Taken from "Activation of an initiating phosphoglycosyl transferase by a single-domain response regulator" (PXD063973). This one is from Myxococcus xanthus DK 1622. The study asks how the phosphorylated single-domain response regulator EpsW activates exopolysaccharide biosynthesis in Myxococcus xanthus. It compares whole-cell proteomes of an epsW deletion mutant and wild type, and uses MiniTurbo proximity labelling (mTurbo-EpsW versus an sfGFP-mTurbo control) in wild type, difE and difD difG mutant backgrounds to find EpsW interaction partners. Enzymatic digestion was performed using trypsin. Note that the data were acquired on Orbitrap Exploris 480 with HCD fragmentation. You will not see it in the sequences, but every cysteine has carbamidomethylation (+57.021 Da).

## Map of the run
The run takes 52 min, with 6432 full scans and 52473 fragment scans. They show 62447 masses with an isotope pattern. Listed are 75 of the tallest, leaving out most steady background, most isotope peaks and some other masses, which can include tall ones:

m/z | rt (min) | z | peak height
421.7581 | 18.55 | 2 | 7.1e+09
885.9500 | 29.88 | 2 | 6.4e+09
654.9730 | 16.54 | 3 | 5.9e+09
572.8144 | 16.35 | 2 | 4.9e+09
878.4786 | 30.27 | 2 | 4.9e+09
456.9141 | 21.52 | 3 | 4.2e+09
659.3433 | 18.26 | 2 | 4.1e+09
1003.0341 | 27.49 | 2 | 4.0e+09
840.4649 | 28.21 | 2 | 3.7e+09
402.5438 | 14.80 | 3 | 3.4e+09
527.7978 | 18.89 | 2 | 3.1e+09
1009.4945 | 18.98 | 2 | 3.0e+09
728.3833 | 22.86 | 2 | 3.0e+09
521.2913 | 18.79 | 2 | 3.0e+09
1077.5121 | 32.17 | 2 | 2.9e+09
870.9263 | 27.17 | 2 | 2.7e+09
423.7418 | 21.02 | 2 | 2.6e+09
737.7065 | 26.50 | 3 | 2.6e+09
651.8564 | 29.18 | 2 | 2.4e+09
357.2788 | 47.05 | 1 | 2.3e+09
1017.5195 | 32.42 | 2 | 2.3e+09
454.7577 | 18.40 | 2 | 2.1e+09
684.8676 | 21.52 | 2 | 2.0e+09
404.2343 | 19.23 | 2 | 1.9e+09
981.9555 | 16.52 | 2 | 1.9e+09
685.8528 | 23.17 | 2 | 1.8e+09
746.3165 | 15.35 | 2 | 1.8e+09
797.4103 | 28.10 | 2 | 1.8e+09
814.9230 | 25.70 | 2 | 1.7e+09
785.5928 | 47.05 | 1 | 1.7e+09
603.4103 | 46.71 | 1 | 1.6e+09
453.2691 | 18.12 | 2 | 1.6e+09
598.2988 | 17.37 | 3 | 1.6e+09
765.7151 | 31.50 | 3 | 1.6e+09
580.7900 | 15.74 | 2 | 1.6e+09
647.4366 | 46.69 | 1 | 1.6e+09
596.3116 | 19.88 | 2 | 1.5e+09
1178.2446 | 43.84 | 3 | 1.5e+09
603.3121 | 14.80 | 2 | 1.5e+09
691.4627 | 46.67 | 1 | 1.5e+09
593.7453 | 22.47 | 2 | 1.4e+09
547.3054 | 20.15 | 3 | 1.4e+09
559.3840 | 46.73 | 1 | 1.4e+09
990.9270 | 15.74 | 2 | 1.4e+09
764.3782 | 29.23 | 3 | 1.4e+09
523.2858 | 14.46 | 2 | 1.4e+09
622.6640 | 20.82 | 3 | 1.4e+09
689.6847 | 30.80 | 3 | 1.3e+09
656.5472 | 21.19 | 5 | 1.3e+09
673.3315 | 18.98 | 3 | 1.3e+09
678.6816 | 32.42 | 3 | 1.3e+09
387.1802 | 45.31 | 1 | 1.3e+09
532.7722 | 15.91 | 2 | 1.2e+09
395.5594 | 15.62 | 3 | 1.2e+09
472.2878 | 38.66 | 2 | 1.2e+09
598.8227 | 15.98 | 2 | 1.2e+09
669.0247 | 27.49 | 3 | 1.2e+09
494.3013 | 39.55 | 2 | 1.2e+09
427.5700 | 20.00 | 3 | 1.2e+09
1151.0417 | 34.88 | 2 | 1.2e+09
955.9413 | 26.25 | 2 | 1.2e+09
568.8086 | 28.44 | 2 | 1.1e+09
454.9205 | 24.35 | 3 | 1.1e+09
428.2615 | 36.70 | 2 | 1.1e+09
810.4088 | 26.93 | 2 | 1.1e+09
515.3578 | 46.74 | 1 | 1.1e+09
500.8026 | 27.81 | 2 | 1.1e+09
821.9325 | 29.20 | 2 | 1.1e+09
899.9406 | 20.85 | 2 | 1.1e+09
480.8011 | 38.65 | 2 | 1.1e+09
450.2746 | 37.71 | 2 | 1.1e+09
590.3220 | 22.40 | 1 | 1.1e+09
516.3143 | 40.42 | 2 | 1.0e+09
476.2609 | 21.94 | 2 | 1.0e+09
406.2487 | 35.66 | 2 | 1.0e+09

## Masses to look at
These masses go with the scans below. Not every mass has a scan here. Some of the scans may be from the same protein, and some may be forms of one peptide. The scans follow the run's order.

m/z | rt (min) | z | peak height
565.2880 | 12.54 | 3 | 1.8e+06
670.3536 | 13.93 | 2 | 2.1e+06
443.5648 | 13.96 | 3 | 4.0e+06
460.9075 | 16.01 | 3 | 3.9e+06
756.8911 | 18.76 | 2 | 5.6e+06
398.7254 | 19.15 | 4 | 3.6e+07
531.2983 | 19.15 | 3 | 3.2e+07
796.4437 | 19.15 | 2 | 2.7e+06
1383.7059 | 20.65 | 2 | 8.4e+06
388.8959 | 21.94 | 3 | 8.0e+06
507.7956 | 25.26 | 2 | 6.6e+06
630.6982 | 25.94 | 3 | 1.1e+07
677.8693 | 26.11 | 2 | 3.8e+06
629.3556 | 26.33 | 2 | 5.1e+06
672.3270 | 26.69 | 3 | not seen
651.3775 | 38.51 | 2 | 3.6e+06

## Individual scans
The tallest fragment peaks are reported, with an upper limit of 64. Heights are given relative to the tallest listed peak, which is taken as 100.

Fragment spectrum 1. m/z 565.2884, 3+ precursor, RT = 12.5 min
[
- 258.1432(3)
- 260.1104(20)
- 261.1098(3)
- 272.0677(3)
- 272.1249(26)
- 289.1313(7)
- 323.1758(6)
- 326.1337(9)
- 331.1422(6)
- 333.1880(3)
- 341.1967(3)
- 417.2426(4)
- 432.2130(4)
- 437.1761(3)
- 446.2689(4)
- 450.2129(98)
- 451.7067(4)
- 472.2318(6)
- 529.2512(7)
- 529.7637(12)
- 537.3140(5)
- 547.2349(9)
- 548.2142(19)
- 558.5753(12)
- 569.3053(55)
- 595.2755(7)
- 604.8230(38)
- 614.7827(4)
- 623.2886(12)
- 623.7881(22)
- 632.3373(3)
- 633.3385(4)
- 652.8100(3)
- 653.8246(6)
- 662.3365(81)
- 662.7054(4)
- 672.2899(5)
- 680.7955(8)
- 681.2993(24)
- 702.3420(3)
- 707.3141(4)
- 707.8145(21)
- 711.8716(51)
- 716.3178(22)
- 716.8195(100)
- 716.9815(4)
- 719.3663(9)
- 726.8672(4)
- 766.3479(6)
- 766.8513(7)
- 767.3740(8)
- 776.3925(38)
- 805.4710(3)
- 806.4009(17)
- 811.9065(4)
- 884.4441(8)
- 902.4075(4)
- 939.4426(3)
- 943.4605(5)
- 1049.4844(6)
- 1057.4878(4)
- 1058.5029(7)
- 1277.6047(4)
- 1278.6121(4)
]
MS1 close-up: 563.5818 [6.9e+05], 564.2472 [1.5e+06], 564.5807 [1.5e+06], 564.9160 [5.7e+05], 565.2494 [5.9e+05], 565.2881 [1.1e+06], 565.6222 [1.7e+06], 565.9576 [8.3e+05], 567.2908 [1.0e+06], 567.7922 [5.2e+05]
Best match: AAEVDAPRPPSGEAAQK [near certain]
Fragment matches: y2-NH3 (258.1432) | b3 (272.1249) | y4 (417.2426) | y11(2+) (569.3053) | y12(2+) (604.8230) | y13-NH3(2+) (653.8246) | y13(2+) (662.3365) | y14(2+) (711.8716) | y15(2+) (776.3925) | y16(2+) (811.9065) | y9 (884.4441) | b13 (1277.6047) | b13 M+1 (1278.6121)

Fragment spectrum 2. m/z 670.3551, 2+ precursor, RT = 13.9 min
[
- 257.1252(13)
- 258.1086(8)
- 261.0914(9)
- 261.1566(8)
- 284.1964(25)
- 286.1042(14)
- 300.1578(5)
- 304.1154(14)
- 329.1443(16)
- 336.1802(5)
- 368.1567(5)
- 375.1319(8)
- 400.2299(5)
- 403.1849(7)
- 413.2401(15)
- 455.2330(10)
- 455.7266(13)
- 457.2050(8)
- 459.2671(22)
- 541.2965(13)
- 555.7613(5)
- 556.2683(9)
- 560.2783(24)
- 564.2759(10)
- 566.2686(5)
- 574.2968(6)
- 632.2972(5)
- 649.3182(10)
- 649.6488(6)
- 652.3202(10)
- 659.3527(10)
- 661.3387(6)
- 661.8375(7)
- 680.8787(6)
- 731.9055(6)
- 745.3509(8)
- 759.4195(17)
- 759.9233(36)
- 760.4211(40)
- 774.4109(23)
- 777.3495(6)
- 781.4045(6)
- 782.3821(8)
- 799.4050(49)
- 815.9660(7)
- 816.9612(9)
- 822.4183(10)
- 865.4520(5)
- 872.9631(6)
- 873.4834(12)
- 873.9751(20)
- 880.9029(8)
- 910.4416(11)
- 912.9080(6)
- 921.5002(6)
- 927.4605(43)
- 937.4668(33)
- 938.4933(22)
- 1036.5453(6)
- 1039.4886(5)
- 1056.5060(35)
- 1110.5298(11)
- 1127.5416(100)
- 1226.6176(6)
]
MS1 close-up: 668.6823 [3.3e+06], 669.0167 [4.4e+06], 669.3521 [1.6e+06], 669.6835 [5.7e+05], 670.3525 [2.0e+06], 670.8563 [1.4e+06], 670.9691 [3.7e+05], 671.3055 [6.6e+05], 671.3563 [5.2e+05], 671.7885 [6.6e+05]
Best match: IVAEQQPDGNLR [near certain]
Fragment matches: int QQ (257.1252) | int EQ (258.1086) | b3 (284.1964) | int VAE (300.1578) | int AEQ (329.1443) | y6(2+) (336.1802) | b4 (413.2401) | y8-H2O(2+) (455.2330) | y8-NH3(2+) (455.7266) | int AEQQ (457.2050) | y4 (459.2671) | b5 (541.2965) | y10-NH3(2+) (555.7613) | y10(2+) (564.2759) | y5 (574.2968) | prec-H2O(2+) (661.3387) | prec-NH3(2+) (661.8375) | y7-NH3 (782.3821) | y7 (799.4050) | y8-NH3 (910.4416) | y8 (927.4605) | y9-NH3 (1039.4886) | y9 (1056.5060) | y10 (1127.5416) | y11 (1226.6176)

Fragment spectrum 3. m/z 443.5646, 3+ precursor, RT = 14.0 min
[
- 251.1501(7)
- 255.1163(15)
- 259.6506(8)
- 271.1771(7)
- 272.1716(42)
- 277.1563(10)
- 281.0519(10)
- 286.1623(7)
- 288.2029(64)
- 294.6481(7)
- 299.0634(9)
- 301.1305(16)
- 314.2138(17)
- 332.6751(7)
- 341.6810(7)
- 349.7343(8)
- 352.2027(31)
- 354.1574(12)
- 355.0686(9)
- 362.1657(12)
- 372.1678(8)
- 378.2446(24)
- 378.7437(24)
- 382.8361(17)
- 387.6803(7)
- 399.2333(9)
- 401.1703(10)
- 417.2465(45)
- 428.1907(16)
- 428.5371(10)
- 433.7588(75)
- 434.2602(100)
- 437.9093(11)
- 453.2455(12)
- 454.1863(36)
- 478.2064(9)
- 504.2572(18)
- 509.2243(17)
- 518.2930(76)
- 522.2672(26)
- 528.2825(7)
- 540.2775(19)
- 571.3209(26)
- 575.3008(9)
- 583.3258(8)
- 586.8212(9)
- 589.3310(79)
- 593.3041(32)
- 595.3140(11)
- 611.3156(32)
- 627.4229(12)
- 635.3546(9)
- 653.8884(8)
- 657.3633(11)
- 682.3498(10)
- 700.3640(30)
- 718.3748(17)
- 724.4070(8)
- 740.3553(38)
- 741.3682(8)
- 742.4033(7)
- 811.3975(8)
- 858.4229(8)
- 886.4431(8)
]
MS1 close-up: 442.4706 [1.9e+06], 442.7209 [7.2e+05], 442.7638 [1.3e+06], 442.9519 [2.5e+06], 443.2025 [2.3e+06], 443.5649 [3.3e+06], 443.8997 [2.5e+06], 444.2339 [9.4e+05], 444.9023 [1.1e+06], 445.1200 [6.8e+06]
Best match: THLTSAEATELR [near certain]
Fragment matches: int HL (251.1501) | y4(2+) (259.6506) | y2-NH3 (271.1771) | y5-H2O(2+) (286.1623) | y2 (288.2029) | b3 (352.2027) | y3-H2O (399.2333) | y3 (417.2465) | b4 (453.2455) | y4 (518.2930) | b5-H2O (522.2672) | b5 (540.2775) | y5-H2O (571.3209) | y5 (589.3310) | b6-H2O (593.3041) | b6 (611.3156) | y6-H2O (700.3640) | y6 (718.3748) | b7 (740.3553) | b8 (811.3975)

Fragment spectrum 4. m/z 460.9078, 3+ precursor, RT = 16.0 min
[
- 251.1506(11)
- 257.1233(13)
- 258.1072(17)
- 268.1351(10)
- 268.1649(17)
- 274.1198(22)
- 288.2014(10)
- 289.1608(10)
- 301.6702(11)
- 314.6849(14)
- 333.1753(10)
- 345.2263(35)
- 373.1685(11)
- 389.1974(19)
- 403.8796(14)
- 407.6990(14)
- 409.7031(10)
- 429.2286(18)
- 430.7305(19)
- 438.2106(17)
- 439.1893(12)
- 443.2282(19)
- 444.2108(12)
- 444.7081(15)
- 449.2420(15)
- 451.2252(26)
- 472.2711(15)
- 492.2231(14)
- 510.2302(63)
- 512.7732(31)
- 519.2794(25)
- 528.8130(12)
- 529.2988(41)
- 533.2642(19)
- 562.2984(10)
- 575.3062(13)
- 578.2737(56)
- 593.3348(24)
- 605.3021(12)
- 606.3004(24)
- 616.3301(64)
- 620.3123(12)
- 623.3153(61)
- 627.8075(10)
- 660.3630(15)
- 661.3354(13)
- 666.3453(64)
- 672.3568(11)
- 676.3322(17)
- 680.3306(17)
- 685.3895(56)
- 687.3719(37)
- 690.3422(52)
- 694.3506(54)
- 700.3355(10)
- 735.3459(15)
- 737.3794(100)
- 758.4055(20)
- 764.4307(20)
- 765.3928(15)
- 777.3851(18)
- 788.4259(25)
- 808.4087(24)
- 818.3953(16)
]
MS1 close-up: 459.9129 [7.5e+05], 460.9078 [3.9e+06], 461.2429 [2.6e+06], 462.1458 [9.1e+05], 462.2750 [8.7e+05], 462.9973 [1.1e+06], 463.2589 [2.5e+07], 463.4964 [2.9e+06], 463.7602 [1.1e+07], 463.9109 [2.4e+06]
Best match: AHTEALAASGLDPK [near certain]
Fragment matches: b4 (439.1893) | y4 (472.2711) | b5-H2O (492.2231) | b5 (510.2302) | y5 (529.2988) | b6-H2O (605.3021) | y6 (616.3301) | b6 (623.3153) | y7 (687.3719) | b7 (694.3506) | y8 (758.4055) | b8 (765.3928)

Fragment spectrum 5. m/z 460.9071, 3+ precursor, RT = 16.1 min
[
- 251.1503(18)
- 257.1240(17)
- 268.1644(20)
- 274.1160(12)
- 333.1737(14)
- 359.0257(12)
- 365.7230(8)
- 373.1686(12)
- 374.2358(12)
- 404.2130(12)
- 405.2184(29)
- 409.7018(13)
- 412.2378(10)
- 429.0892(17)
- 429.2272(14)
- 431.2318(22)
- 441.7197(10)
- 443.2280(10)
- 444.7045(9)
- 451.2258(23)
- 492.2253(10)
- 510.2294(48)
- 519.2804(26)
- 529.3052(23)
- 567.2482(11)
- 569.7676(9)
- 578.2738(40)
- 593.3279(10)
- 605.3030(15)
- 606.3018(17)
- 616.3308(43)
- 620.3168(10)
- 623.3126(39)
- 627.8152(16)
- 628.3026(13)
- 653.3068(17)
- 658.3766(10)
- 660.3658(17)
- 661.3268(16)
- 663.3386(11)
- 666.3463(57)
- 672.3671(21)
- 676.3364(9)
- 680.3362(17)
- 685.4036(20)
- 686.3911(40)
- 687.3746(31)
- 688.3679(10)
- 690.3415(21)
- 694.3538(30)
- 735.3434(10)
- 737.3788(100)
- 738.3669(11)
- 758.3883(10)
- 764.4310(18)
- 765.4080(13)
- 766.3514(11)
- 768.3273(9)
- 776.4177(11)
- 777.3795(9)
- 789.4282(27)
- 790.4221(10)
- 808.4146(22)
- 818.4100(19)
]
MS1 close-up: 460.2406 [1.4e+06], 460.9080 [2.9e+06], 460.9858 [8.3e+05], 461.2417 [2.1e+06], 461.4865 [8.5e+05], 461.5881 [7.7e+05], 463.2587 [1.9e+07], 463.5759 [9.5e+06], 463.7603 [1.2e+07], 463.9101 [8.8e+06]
The same precursor as scan 4 and at about the same time. Shared peaks include that scan's b5, b6, b7, y5, y6 and y7.
Best match: AHTEALAASGLDPK [very likely]
Fragment matches: b5-H2O (492.2253) | b5 (510.2294) | y5 (529.3052) | b6-H2O (605.3030) | y6 (616.3308) | b6 (623.3126) | b7-H2O (676.3364) | y7 (687.3746) | b7 (694.3538)

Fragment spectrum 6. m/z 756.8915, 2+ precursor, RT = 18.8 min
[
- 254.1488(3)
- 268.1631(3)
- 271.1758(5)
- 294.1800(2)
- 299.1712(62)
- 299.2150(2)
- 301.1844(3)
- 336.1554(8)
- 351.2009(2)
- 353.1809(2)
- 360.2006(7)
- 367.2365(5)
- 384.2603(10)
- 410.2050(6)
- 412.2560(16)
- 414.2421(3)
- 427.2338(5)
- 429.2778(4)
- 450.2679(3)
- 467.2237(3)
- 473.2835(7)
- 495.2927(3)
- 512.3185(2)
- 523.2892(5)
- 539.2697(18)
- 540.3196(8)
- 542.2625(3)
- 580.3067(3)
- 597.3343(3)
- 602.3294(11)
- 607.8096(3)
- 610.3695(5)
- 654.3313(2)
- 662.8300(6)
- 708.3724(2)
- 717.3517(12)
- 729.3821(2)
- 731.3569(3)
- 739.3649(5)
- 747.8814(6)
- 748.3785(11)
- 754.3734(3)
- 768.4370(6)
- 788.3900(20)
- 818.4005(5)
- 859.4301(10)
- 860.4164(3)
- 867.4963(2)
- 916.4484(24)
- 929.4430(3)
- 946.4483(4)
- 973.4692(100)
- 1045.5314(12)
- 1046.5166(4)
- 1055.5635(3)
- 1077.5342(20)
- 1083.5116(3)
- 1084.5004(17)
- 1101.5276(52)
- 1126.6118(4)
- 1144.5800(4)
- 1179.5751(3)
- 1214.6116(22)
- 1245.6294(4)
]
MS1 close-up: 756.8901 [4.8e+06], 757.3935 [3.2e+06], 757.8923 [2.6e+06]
Best match: LGQLQGGAADELQGR [near certain]
Fragment matches: a3 (271.1758) | b3 (299.1712) | y3 (360.2006) | a4 (384.2603) | b4 (412.2560) | y4 (473.2835) | a5 (512.3185) | b5-NH3 (523.2892) | b5 (540.3196) | y11-H2O(2+) (542.2625) | b6-NH3 (580.3067) | b6 (597.3343) | y5 (602.3294) | y12(2+) (607.8096) | y13-H2O(2+) (662.8300) | b8-NH3 (708.3724) | y6 (717.3517) | prec-H2O(2+) (747.8814) | prec-NH3(2+) (748.3785) | y7 (788.3900) | y8 (859.4301) | y9 (916.4484) | y10 (973.4692) | y11-H2O (1083.5116) | y11-NH3 (1084.5004) | y11 (1101.5276) | y12 (1214.6116)

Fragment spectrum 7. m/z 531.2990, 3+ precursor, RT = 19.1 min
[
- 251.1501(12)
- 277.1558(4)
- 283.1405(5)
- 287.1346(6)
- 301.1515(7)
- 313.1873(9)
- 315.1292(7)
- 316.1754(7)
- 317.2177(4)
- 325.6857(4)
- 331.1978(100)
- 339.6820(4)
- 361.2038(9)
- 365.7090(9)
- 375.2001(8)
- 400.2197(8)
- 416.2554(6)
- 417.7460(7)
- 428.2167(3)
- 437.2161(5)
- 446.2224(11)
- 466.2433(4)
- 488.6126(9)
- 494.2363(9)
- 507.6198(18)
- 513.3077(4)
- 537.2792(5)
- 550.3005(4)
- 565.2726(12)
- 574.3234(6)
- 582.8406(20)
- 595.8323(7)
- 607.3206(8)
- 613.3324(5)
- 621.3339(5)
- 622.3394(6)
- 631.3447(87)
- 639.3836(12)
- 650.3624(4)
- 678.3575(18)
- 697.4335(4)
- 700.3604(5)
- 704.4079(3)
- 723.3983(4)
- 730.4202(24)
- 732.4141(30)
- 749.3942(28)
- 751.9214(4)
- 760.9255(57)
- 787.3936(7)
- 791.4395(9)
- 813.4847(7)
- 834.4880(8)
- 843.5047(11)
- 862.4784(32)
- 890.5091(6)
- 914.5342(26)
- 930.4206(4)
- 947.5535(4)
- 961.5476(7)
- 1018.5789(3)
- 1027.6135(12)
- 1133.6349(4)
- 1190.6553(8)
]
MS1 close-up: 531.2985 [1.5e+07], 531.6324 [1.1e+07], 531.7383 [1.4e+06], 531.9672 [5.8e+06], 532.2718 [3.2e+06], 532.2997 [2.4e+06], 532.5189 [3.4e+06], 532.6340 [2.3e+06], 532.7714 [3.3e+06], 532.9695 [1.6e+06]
Best match: AGGELHIALVGKDPSK [near certain]
Fragment matches: int LH (251.1501) | b6(2+) (283.1405) | a4 (287.1346) | int GKD (301.1515) | y3-H2O (313.1873) | b4 (315.1292) | y6(2+) (316.1754) | y3 (331.1978) | b7(2+) (339.6820) | y7(2+) (365.7090) | b8(2+) (375.2001) | a5 (400.2197) | b5 (428.2167) | int GELH (437.2161) | y4 (446.2224) | y14(3+) (488.6126) | y15(3+) (507.6198) | a6 (537.2792) | b6 (565.2726) | y5 (574.3234) | y11(2+) (582.8406) | y6-H2O (613.3324) | b13-H2O(2+) (622.3394) | y6 (631.3447) | y12(2+) (639.3836) | a7 (650.3624) | b7 (678.3575) | b15(2+) (723.3983) | y14(2+) (732.4141) | b8 (749.3942) | y15-H2O(2+) (751.9214) | y15(2+) (760.9255) | a9 (834.4880) | y8 (843.5047) | b9 (862.4784) | y9 (914.5342) | b10 (961.5476) | b11 (1018.5789) | y10 (1027.6135)

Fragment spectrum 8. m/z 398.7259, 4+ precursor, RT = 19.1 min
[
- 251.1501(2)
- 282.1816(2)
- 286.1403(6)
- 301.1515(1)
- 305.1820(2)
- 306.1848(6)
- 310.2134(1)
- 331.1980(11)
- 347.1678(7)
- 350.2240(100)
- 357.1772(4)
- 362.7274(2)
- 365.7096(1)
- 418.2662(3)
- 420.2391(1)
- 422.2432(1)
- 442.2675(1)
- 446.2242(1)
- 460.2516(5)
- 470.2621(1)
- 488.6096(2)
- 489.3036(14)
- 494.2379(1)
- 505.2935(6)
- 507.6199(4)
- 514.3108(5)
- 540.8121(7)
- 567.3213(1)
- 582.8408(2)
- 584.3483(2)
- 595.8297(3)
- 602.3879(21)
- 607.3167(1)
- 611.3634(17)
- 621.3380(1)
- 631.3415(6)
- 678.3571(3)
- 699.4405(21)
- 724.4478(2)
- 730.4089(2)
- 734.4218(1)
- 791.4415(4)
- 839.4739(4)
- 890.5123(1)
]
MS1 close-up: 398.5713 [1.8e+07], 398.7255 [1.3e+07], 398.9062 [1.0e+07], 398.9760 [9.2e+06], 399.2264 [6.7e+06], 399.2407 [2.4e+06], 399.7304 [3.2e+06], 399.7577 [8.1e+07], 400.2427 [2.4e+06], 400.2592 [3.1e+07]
Same neutral mass as scan 7, in a different charge state and at about the same time. Recurring here: scan 7's b7, y3, y4, y6, y7(2+), y11(2+), y14(3+) and y15(3+).
Best match: AGGELHIALVGKDPSK [very likely]
Fragment matches: y3 (331.1980) | y7(2+) (365.7096) | y4 (446.2242) | y14(3+) (488.6096) | y15(3+) (507.6199) | y10(2+) (514.3108) | y11(2+) (582.8408) | y6 (631.3415) | b7 (678.3571) | y7 (730.4089)
Probably mixed in: IAGIDLPPNKR (3+), giving b5 (470.2621) | y5 (611.3634) | y6 (724.4478) | y7 (839.4739)

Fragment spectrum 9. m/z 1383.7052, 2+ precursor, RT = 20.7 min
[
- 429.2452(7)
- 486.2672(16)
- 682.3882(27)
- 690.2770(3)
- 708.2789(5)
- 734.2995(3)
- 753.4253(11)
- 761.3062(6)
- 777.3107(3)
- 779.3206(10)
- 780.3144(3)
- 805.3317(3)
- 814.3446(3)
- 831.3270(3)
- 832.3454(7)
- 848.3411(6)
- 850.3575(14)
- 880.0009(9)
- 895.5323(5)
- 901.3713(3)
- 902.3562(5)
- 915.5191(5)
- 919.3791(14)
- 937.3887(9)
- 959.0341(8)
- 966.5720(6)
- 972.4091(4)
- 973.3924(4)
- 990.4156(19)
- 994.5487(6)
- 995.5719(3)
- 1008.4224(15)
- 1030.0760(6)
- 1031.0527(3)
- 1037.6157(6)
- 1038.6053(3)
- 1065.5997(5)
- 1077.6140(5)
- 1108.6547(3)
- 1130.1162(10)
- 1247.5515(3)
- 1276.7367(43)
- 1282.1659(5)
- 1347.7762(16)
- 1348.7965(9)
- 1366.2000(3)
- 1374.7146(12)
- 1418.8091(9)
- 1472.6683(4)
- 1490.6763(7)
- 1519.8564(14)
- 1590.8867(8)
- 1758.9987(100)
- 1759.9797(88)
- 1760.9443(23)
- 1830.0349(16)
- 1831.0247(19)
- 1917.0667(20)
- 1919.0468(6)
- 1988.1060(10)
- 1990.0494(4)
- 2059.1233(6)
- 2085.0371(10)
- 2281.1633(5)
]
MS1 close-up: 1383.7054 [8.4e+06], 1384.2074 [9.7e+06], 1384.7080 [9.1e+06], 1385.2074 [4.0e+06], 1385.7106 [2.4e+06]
Best match: no peptide assigned

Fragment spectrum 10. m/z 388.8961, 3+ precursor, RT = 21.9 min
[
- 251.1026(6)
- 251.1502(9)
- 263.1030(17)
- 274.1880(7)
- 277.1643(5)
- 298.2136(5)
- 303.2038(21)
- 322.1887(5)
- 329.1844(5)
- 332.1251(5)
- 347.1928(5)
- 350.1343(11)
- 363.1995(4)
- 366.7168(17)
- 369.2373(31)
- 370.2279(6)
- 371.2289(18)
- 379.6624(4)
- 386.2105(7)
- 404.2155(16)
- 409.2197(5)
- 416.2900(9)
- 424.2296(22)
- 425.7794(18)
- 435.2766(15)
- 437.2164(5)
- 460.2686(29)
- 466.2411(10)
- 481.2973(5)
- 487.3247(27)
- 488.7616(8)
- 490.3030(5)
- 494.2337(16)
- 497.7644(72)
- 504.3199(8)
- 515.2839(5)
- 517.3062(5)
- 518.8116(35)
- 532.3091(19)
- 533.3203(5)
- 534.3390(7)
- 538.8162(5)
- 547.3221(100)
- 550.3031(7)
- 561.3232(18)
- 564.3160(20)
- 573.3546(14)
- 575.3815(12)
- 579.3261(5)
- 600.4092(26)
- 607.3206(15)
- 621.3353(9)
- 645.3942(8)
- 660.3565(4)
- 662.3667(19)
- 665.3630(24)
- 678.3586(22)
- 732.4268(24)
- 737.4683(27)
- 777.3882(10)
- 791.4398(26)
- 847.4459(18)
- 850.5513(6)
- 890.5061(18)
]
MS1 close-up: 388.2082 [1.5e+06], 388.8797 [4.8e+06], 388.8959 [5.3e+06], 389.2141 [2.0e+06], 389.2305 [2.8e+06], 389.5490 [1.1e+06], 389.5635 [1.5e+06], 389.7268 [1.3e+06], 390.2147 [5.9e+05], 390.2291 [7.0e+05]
Against scan 8, this peptide measures about 427.21 Da lighter. The peaks in common include scan 8's b7. Moved by the same mass, divided by the ion's charge: that scan's y7 to 303.2038 (y3 here), y11(2+) to 369.2373 (y7(2+) here).
Best match: AGGELHIALVGK [near certain]
Fragment matches: int IAL (298.2136) | y3 (303.2038) | int HIA (322.1887) | y7(2+) (369.2373) | y4 (416.2900) | y8(2+) (425.7794) | int GELH (437.2164) | y9-H2O(2+) (481.2973) | y5 (487.3247) | y9(2+) (490.3030) | y10(2+) (518.8116) | y11(2+) (547.3221) | y6 (600.4092) | b7 (678.3586) | y7 (737.4683) | y8 (850.5513)
Probably mixed in: GIFDSIKGEAK (3+), giving y3 (347.1928) | y4 (404.2155) | y5 (532.3091) | y6 (645.3942) | y7 (732.4268)

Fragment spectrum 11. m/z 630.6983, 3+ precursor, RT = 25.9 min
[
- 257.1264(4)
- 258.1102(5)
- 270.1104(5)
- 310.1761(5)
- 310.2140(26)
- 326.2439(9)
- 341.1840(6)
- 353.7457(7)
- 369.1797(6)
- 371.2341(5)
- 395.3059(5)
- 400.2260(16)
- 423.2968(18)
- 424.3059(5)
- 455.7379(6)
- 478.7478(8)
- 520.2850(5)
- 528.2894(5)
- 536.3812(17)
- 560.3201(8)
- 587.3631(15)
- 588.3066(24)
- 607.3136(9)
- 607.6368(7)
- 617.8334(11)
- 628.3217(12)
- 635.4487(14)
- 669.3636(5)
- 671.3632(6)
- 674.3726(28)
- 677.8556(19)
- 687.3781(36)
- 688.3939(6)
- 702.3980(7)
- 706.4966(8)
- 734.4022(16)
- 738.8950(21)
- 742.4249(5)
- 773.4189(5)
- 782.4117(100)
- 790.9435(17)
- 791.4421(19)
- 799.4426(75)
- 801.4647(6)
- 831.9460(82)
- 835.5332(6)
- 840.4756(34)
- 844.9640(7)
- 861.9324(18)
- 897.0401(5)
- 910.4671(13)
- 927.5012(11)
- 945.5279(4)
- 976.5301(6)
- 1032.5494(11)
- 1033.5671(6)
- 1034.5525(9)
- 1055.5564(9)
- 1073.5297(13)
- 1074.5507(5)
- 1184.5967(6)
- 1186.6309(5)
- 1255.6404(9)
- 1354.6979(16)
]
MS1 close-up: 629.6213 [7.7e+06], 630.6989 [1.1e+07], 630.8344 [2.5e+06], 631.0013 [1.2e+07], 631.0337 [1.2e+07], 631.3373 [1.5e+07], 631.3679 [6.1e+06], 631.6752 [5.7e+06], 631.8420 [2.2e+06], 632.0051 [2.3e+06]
Best match: PIVLIVAEQQPDGNLRK [near certain]
Fragment matches: int QQ (257.1264) | int EQ (258.1102) | int PDG (270.1104) | b3 (310.2140) | int IVL (326.2439) | y7(2+) (400.2260) | b4 (423.2968) | y8-NH3(2+) (455.7379) | y9(2+) (528.2894) | b5 (536.3812) | y5 (587.3631) | y11(2+) (628.3217) | b6 (635.4487) | y12(2+) (677.8556) | y6 (702.3980) | b7 (706.4966) | y13(2+) (734.4022) | y7-NH3 (782.4117) | y14(2+) (790.9435) | y14(2+) M+1 (791.4421) | y7 (799.4426) | b8 (835.5332) | y15(2+) (840.4756) | y8-NH3 (910.4671) | y8 (927.5012) | y9 (1055.5564) | y10 (1184.5967) | y11 (1255.6404) | y12 (1354.6979)

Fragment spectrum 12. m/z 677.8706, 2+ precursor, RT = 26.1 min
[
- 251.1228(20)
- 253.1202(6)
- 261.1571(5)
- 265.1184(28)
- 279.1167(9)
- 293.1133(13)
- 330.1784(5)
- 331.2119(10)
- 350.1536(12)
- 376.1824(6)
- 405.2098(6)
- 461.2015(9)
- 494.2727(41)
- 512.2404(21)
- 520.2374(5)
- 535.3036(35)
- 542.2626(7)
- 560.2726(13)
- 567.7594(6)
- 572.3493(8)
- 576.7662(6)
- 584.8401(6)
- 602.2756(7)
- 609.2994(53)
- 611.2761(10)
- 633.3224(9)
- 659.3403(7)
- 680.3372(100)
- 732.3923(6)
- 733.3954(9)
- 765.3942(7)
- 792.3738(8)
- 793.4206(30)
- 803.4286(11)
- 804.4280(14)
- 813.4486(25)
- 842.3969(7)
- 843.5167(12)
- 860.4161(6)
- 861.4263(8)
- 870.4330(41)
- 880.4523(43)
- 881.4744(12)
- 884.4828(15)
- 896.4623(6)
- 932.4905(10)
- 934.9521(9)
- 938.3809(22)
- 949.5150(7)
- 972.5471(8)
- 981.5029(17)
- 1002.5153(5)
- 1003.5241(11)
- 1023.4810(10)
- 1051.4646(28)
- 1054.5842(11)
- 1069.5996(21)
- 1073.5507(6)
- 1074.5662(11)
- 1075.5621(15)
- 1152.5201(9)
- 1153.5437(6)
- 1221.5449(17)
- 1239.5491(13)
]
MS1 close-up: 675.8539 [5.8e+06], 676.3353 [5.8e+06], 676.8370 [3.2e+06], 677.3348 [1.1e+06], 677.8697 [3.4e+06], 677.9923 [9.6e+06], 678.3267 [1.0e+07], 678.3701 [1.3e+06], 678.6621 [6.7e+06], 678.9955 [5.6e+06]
Best match: ADVPEGTLALVGGR [very likely]
Fragment matches: b5 (512.2404) | y11(2+) (535.3036) | y6 (572.3493) | y12(2+) (584.8401) | y9 (843.5167) | b10-H2O (949.5150) | y10 (972.5471) | y11 (1069.5996)
Probably mixed in: YESSREEGLTSLADYVGR (3+), giving b2 (293.1133) | y4 (494.2727) | y5 (609.2994) | y6 (680.3372) | y7 (793.4206) | y8 (880.4523) | b8 (938.3809) | y9 (981.5029) | b9 (1051.4646) | b10 (1152.5201) | b11 (1239.5491)

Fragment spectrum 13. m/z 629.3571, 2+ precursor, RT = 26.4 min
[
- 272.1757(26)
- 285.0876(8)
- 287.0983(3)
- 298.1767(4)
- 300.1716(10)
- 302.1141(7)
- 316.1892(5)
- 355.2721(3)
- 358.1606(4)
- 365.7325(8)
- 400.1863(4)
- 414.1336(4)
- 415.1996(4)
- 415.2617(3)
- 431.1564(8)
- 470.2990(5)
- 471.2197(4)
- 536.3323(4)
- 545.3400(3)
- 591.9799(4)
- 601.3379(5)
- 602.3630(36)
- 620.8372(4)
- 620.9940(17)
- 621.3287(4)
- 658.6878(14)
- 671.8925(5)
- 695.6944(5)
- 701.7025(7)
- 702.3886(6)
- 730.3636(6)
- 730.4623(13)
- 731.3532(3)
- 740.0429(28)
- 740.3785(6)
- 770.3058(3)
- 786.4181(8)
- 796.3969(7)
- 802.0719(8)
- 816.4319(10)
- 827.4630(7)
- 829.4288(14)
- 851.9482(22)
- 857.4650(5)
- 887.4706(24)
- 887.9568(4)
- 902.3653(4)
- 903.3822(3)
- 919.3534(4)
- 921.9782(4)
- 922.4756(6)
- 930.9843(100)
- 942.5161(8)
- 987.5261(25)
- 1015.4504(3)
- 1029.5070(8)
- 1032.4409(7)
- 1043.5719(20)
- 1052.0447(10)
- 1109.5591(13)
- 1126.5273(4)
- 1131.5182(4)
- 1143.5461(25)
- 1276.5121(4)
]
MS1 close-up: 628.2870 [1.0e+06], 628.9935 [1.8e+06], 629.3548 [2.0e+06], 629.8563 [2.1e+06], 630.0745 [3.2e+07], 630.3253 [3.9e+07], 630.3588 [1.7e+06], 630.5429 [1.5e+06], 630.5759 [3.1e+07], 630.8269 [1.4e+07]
Best match: TITLVESELPR [very likely]
Fragment matches: y2 (272.1757) | b3-H2O (298.1767) | b3 (316.1892) | y5 (601.3379) | prec-NH3(2+) (620.8372) | y6 (730.3636) | y7 (829.4288) | y8 (942.5161) | y9 (1043.5719)

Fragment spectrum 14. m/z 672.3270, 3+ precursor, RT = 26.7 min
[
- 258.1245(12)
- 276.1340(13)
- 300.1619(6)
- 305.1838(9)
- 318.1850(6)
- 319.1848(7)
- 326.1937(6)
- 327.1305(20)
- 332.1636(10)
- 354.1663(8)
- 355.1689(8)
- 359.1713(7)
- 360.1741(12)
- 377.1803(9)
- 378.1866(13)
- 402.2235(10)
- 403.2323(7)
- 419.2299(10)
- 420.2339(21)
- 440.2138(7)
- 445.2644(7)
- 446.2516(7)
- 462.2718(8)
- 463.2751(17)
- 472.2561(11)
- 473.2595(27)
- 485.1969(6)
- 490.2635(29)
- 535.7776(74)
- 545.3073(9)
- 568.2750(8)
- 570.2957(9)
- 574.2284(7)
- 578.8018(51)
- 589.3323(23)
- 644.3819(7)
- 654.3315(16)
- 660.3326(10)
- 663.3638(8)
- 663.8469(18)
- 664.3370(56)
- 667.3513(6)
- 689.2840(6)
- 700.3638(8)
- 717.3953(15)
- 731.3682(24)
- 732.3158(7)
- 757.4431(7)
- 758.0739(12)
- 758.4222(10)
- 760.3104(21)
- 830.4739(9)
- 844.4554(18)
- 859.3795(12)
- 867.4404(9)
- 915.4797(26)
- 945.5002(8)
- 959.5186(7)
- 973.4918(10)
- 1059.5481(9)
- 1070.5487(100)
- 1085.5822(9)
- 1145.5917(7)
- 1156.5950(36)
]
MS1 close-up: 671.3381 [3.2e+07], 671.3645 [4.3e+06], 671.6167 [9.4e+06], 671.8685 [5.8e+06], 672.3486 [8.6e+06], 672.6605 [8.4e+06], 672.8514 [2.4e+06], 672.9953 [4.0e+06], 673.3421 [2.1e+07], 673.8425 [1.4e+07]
Best match: AVCDAGWVPNDLQVGQTGK [near certain]
Fragment matches: y3 (305.1838) | int PND (327.1305) | int PNDL (440.2138) | y5-H2O (472.2561) | y9(2+) (473.2595) | y5 (490.2635) | int PNDLQ (568.2750) | y11-NH3(2+) (570.2957) | b6 (574.2284) | y11(2+) (578.8018) | y6 (589.3323) | y7-NH3 (700.3638) | y7 (717.3953) | a7 (732.3158) | b7 (760.3104) | y8 (830.4739) | b8 (859.3795) | y9 (945.5002) | y10 (1059.5481) | y11 (1156.5950)

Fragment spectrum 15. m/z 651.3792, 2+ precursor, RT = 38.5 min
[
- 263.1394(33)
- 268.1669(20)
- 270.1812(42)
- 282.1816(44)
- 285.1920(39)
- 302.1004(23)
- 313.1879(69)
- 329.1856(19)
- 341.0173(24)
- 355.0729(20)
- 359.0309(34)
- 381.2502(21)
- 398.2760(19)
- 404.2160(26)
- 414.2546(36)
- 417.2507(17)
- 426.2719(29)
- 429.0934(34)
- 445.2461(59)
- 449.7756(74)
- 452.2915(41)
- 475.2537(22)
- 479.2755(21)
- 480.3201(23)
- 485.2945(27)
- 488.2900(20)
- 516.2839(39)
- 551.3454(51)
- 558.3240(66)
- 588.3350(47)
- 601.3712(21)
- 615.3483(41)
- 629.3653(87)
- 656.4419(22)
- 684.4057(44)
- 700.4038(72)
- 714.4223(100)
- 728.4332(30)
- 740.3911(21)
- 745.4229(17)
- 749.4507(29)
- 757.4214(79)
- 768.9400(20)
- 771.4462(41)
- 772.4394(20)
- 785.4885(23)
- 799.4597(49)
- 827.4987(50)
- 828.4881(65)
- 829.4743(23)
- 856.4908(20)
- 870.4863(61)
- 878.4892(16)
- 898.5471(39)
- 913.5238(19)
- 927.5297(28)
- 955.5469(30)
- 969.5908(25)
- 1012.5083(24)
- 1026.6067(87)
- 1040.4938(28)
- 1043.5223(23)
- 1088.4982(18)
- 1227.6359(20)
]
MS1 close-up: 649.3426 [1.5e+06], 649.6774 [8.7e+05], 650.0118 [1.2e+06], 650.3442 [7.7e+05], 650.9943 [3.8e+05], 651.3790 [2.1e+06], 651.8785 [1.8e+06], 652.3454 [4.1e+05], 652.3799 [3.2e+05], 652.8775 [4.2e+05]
Best match: VVAPALYIAAGISG [near certain]
Fragment matches: int VAP (268.1669) | b3 (270.1812) | int PAL (282.1816) | int IAAG (313.1879) | int AGIS (329.1856) | y5 (404.2160) | int PALY (445.2461) | y6 (475.2537) | b6 (551.3454) | y7 (588.3350) | int PALYIA (629.3653) | b7 (714.4223) | b8 (827.4987) | b9 (898.5471) | b10 (969.5908) | b11 (1026.6067)

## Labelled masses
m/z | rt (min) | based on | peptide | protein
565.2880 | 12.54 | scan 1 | AAEVDAPRPPSGEAAQK | Amidohydrolase family protein (A0A7Y4MSK1)
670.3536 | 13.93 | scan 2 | IVAEQQPDGNLR | etfA
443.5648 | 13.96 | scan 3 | THLTSAEATELR | Amidohydrolase family protein (A0A7Y4MSK1)
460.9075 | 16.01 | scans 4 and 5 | AHTEALAASGLDPK | Uncharacterized protein (Q1D5V6)
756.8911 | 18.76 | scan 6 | LGQLQGGAADELQGR | Uncharacterized protein (Q1D5V6)
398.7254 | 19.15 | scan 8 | AGGELHIALVGKDPSK | etfA
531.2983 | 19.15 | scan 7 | AGGELHIALVGKDPSK | etfA
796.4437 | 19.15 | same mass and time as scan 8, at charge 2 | AGGELHIALVGKDPSK | etfA
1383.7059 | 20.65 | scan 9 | unknown | -
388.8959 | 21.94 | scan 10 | AGGELHIALVGK | etfA
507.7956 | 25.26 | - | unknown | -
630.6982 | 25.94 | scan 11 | PIVLIVAEQQPDGNLRK | etfA
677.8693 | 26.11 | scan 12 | ADVPEGTLALVGGR | a variant or close relative of Amidohydrolase family protein (A0A7Y4MSK1)
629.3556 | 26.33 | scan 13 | TITLVESELPR | LAO/AO transport system ATPase (Q1DA40)
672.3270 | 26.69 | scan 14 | AVCDAGWVPNDLQVGQTGK | etfA
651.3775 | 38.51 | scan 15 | VVAPALYIAAGISG | etfA

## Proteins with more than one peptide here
- Scans 1, 3 and 12: 3 peptides of Amidohydrolase family protein (HNV28_20060, A0A7Y4MSK1) or of its close relatives.
- Scans 2, 7, 8, 10, 11, 14 and 15: 6 peptides of Electron transfer flavoprotein subunit alpha (etfA, Q1CZW7). These scans cover residues 2-18, 34-49 and 237-269 of its 321 residues.
- Scans 4, 5 and 6: 2 peptides of Uncharacterized protein (MXAN_3785, Q1D5V6). These scans cover residues 68-81 and 107-121 of its 169 residues.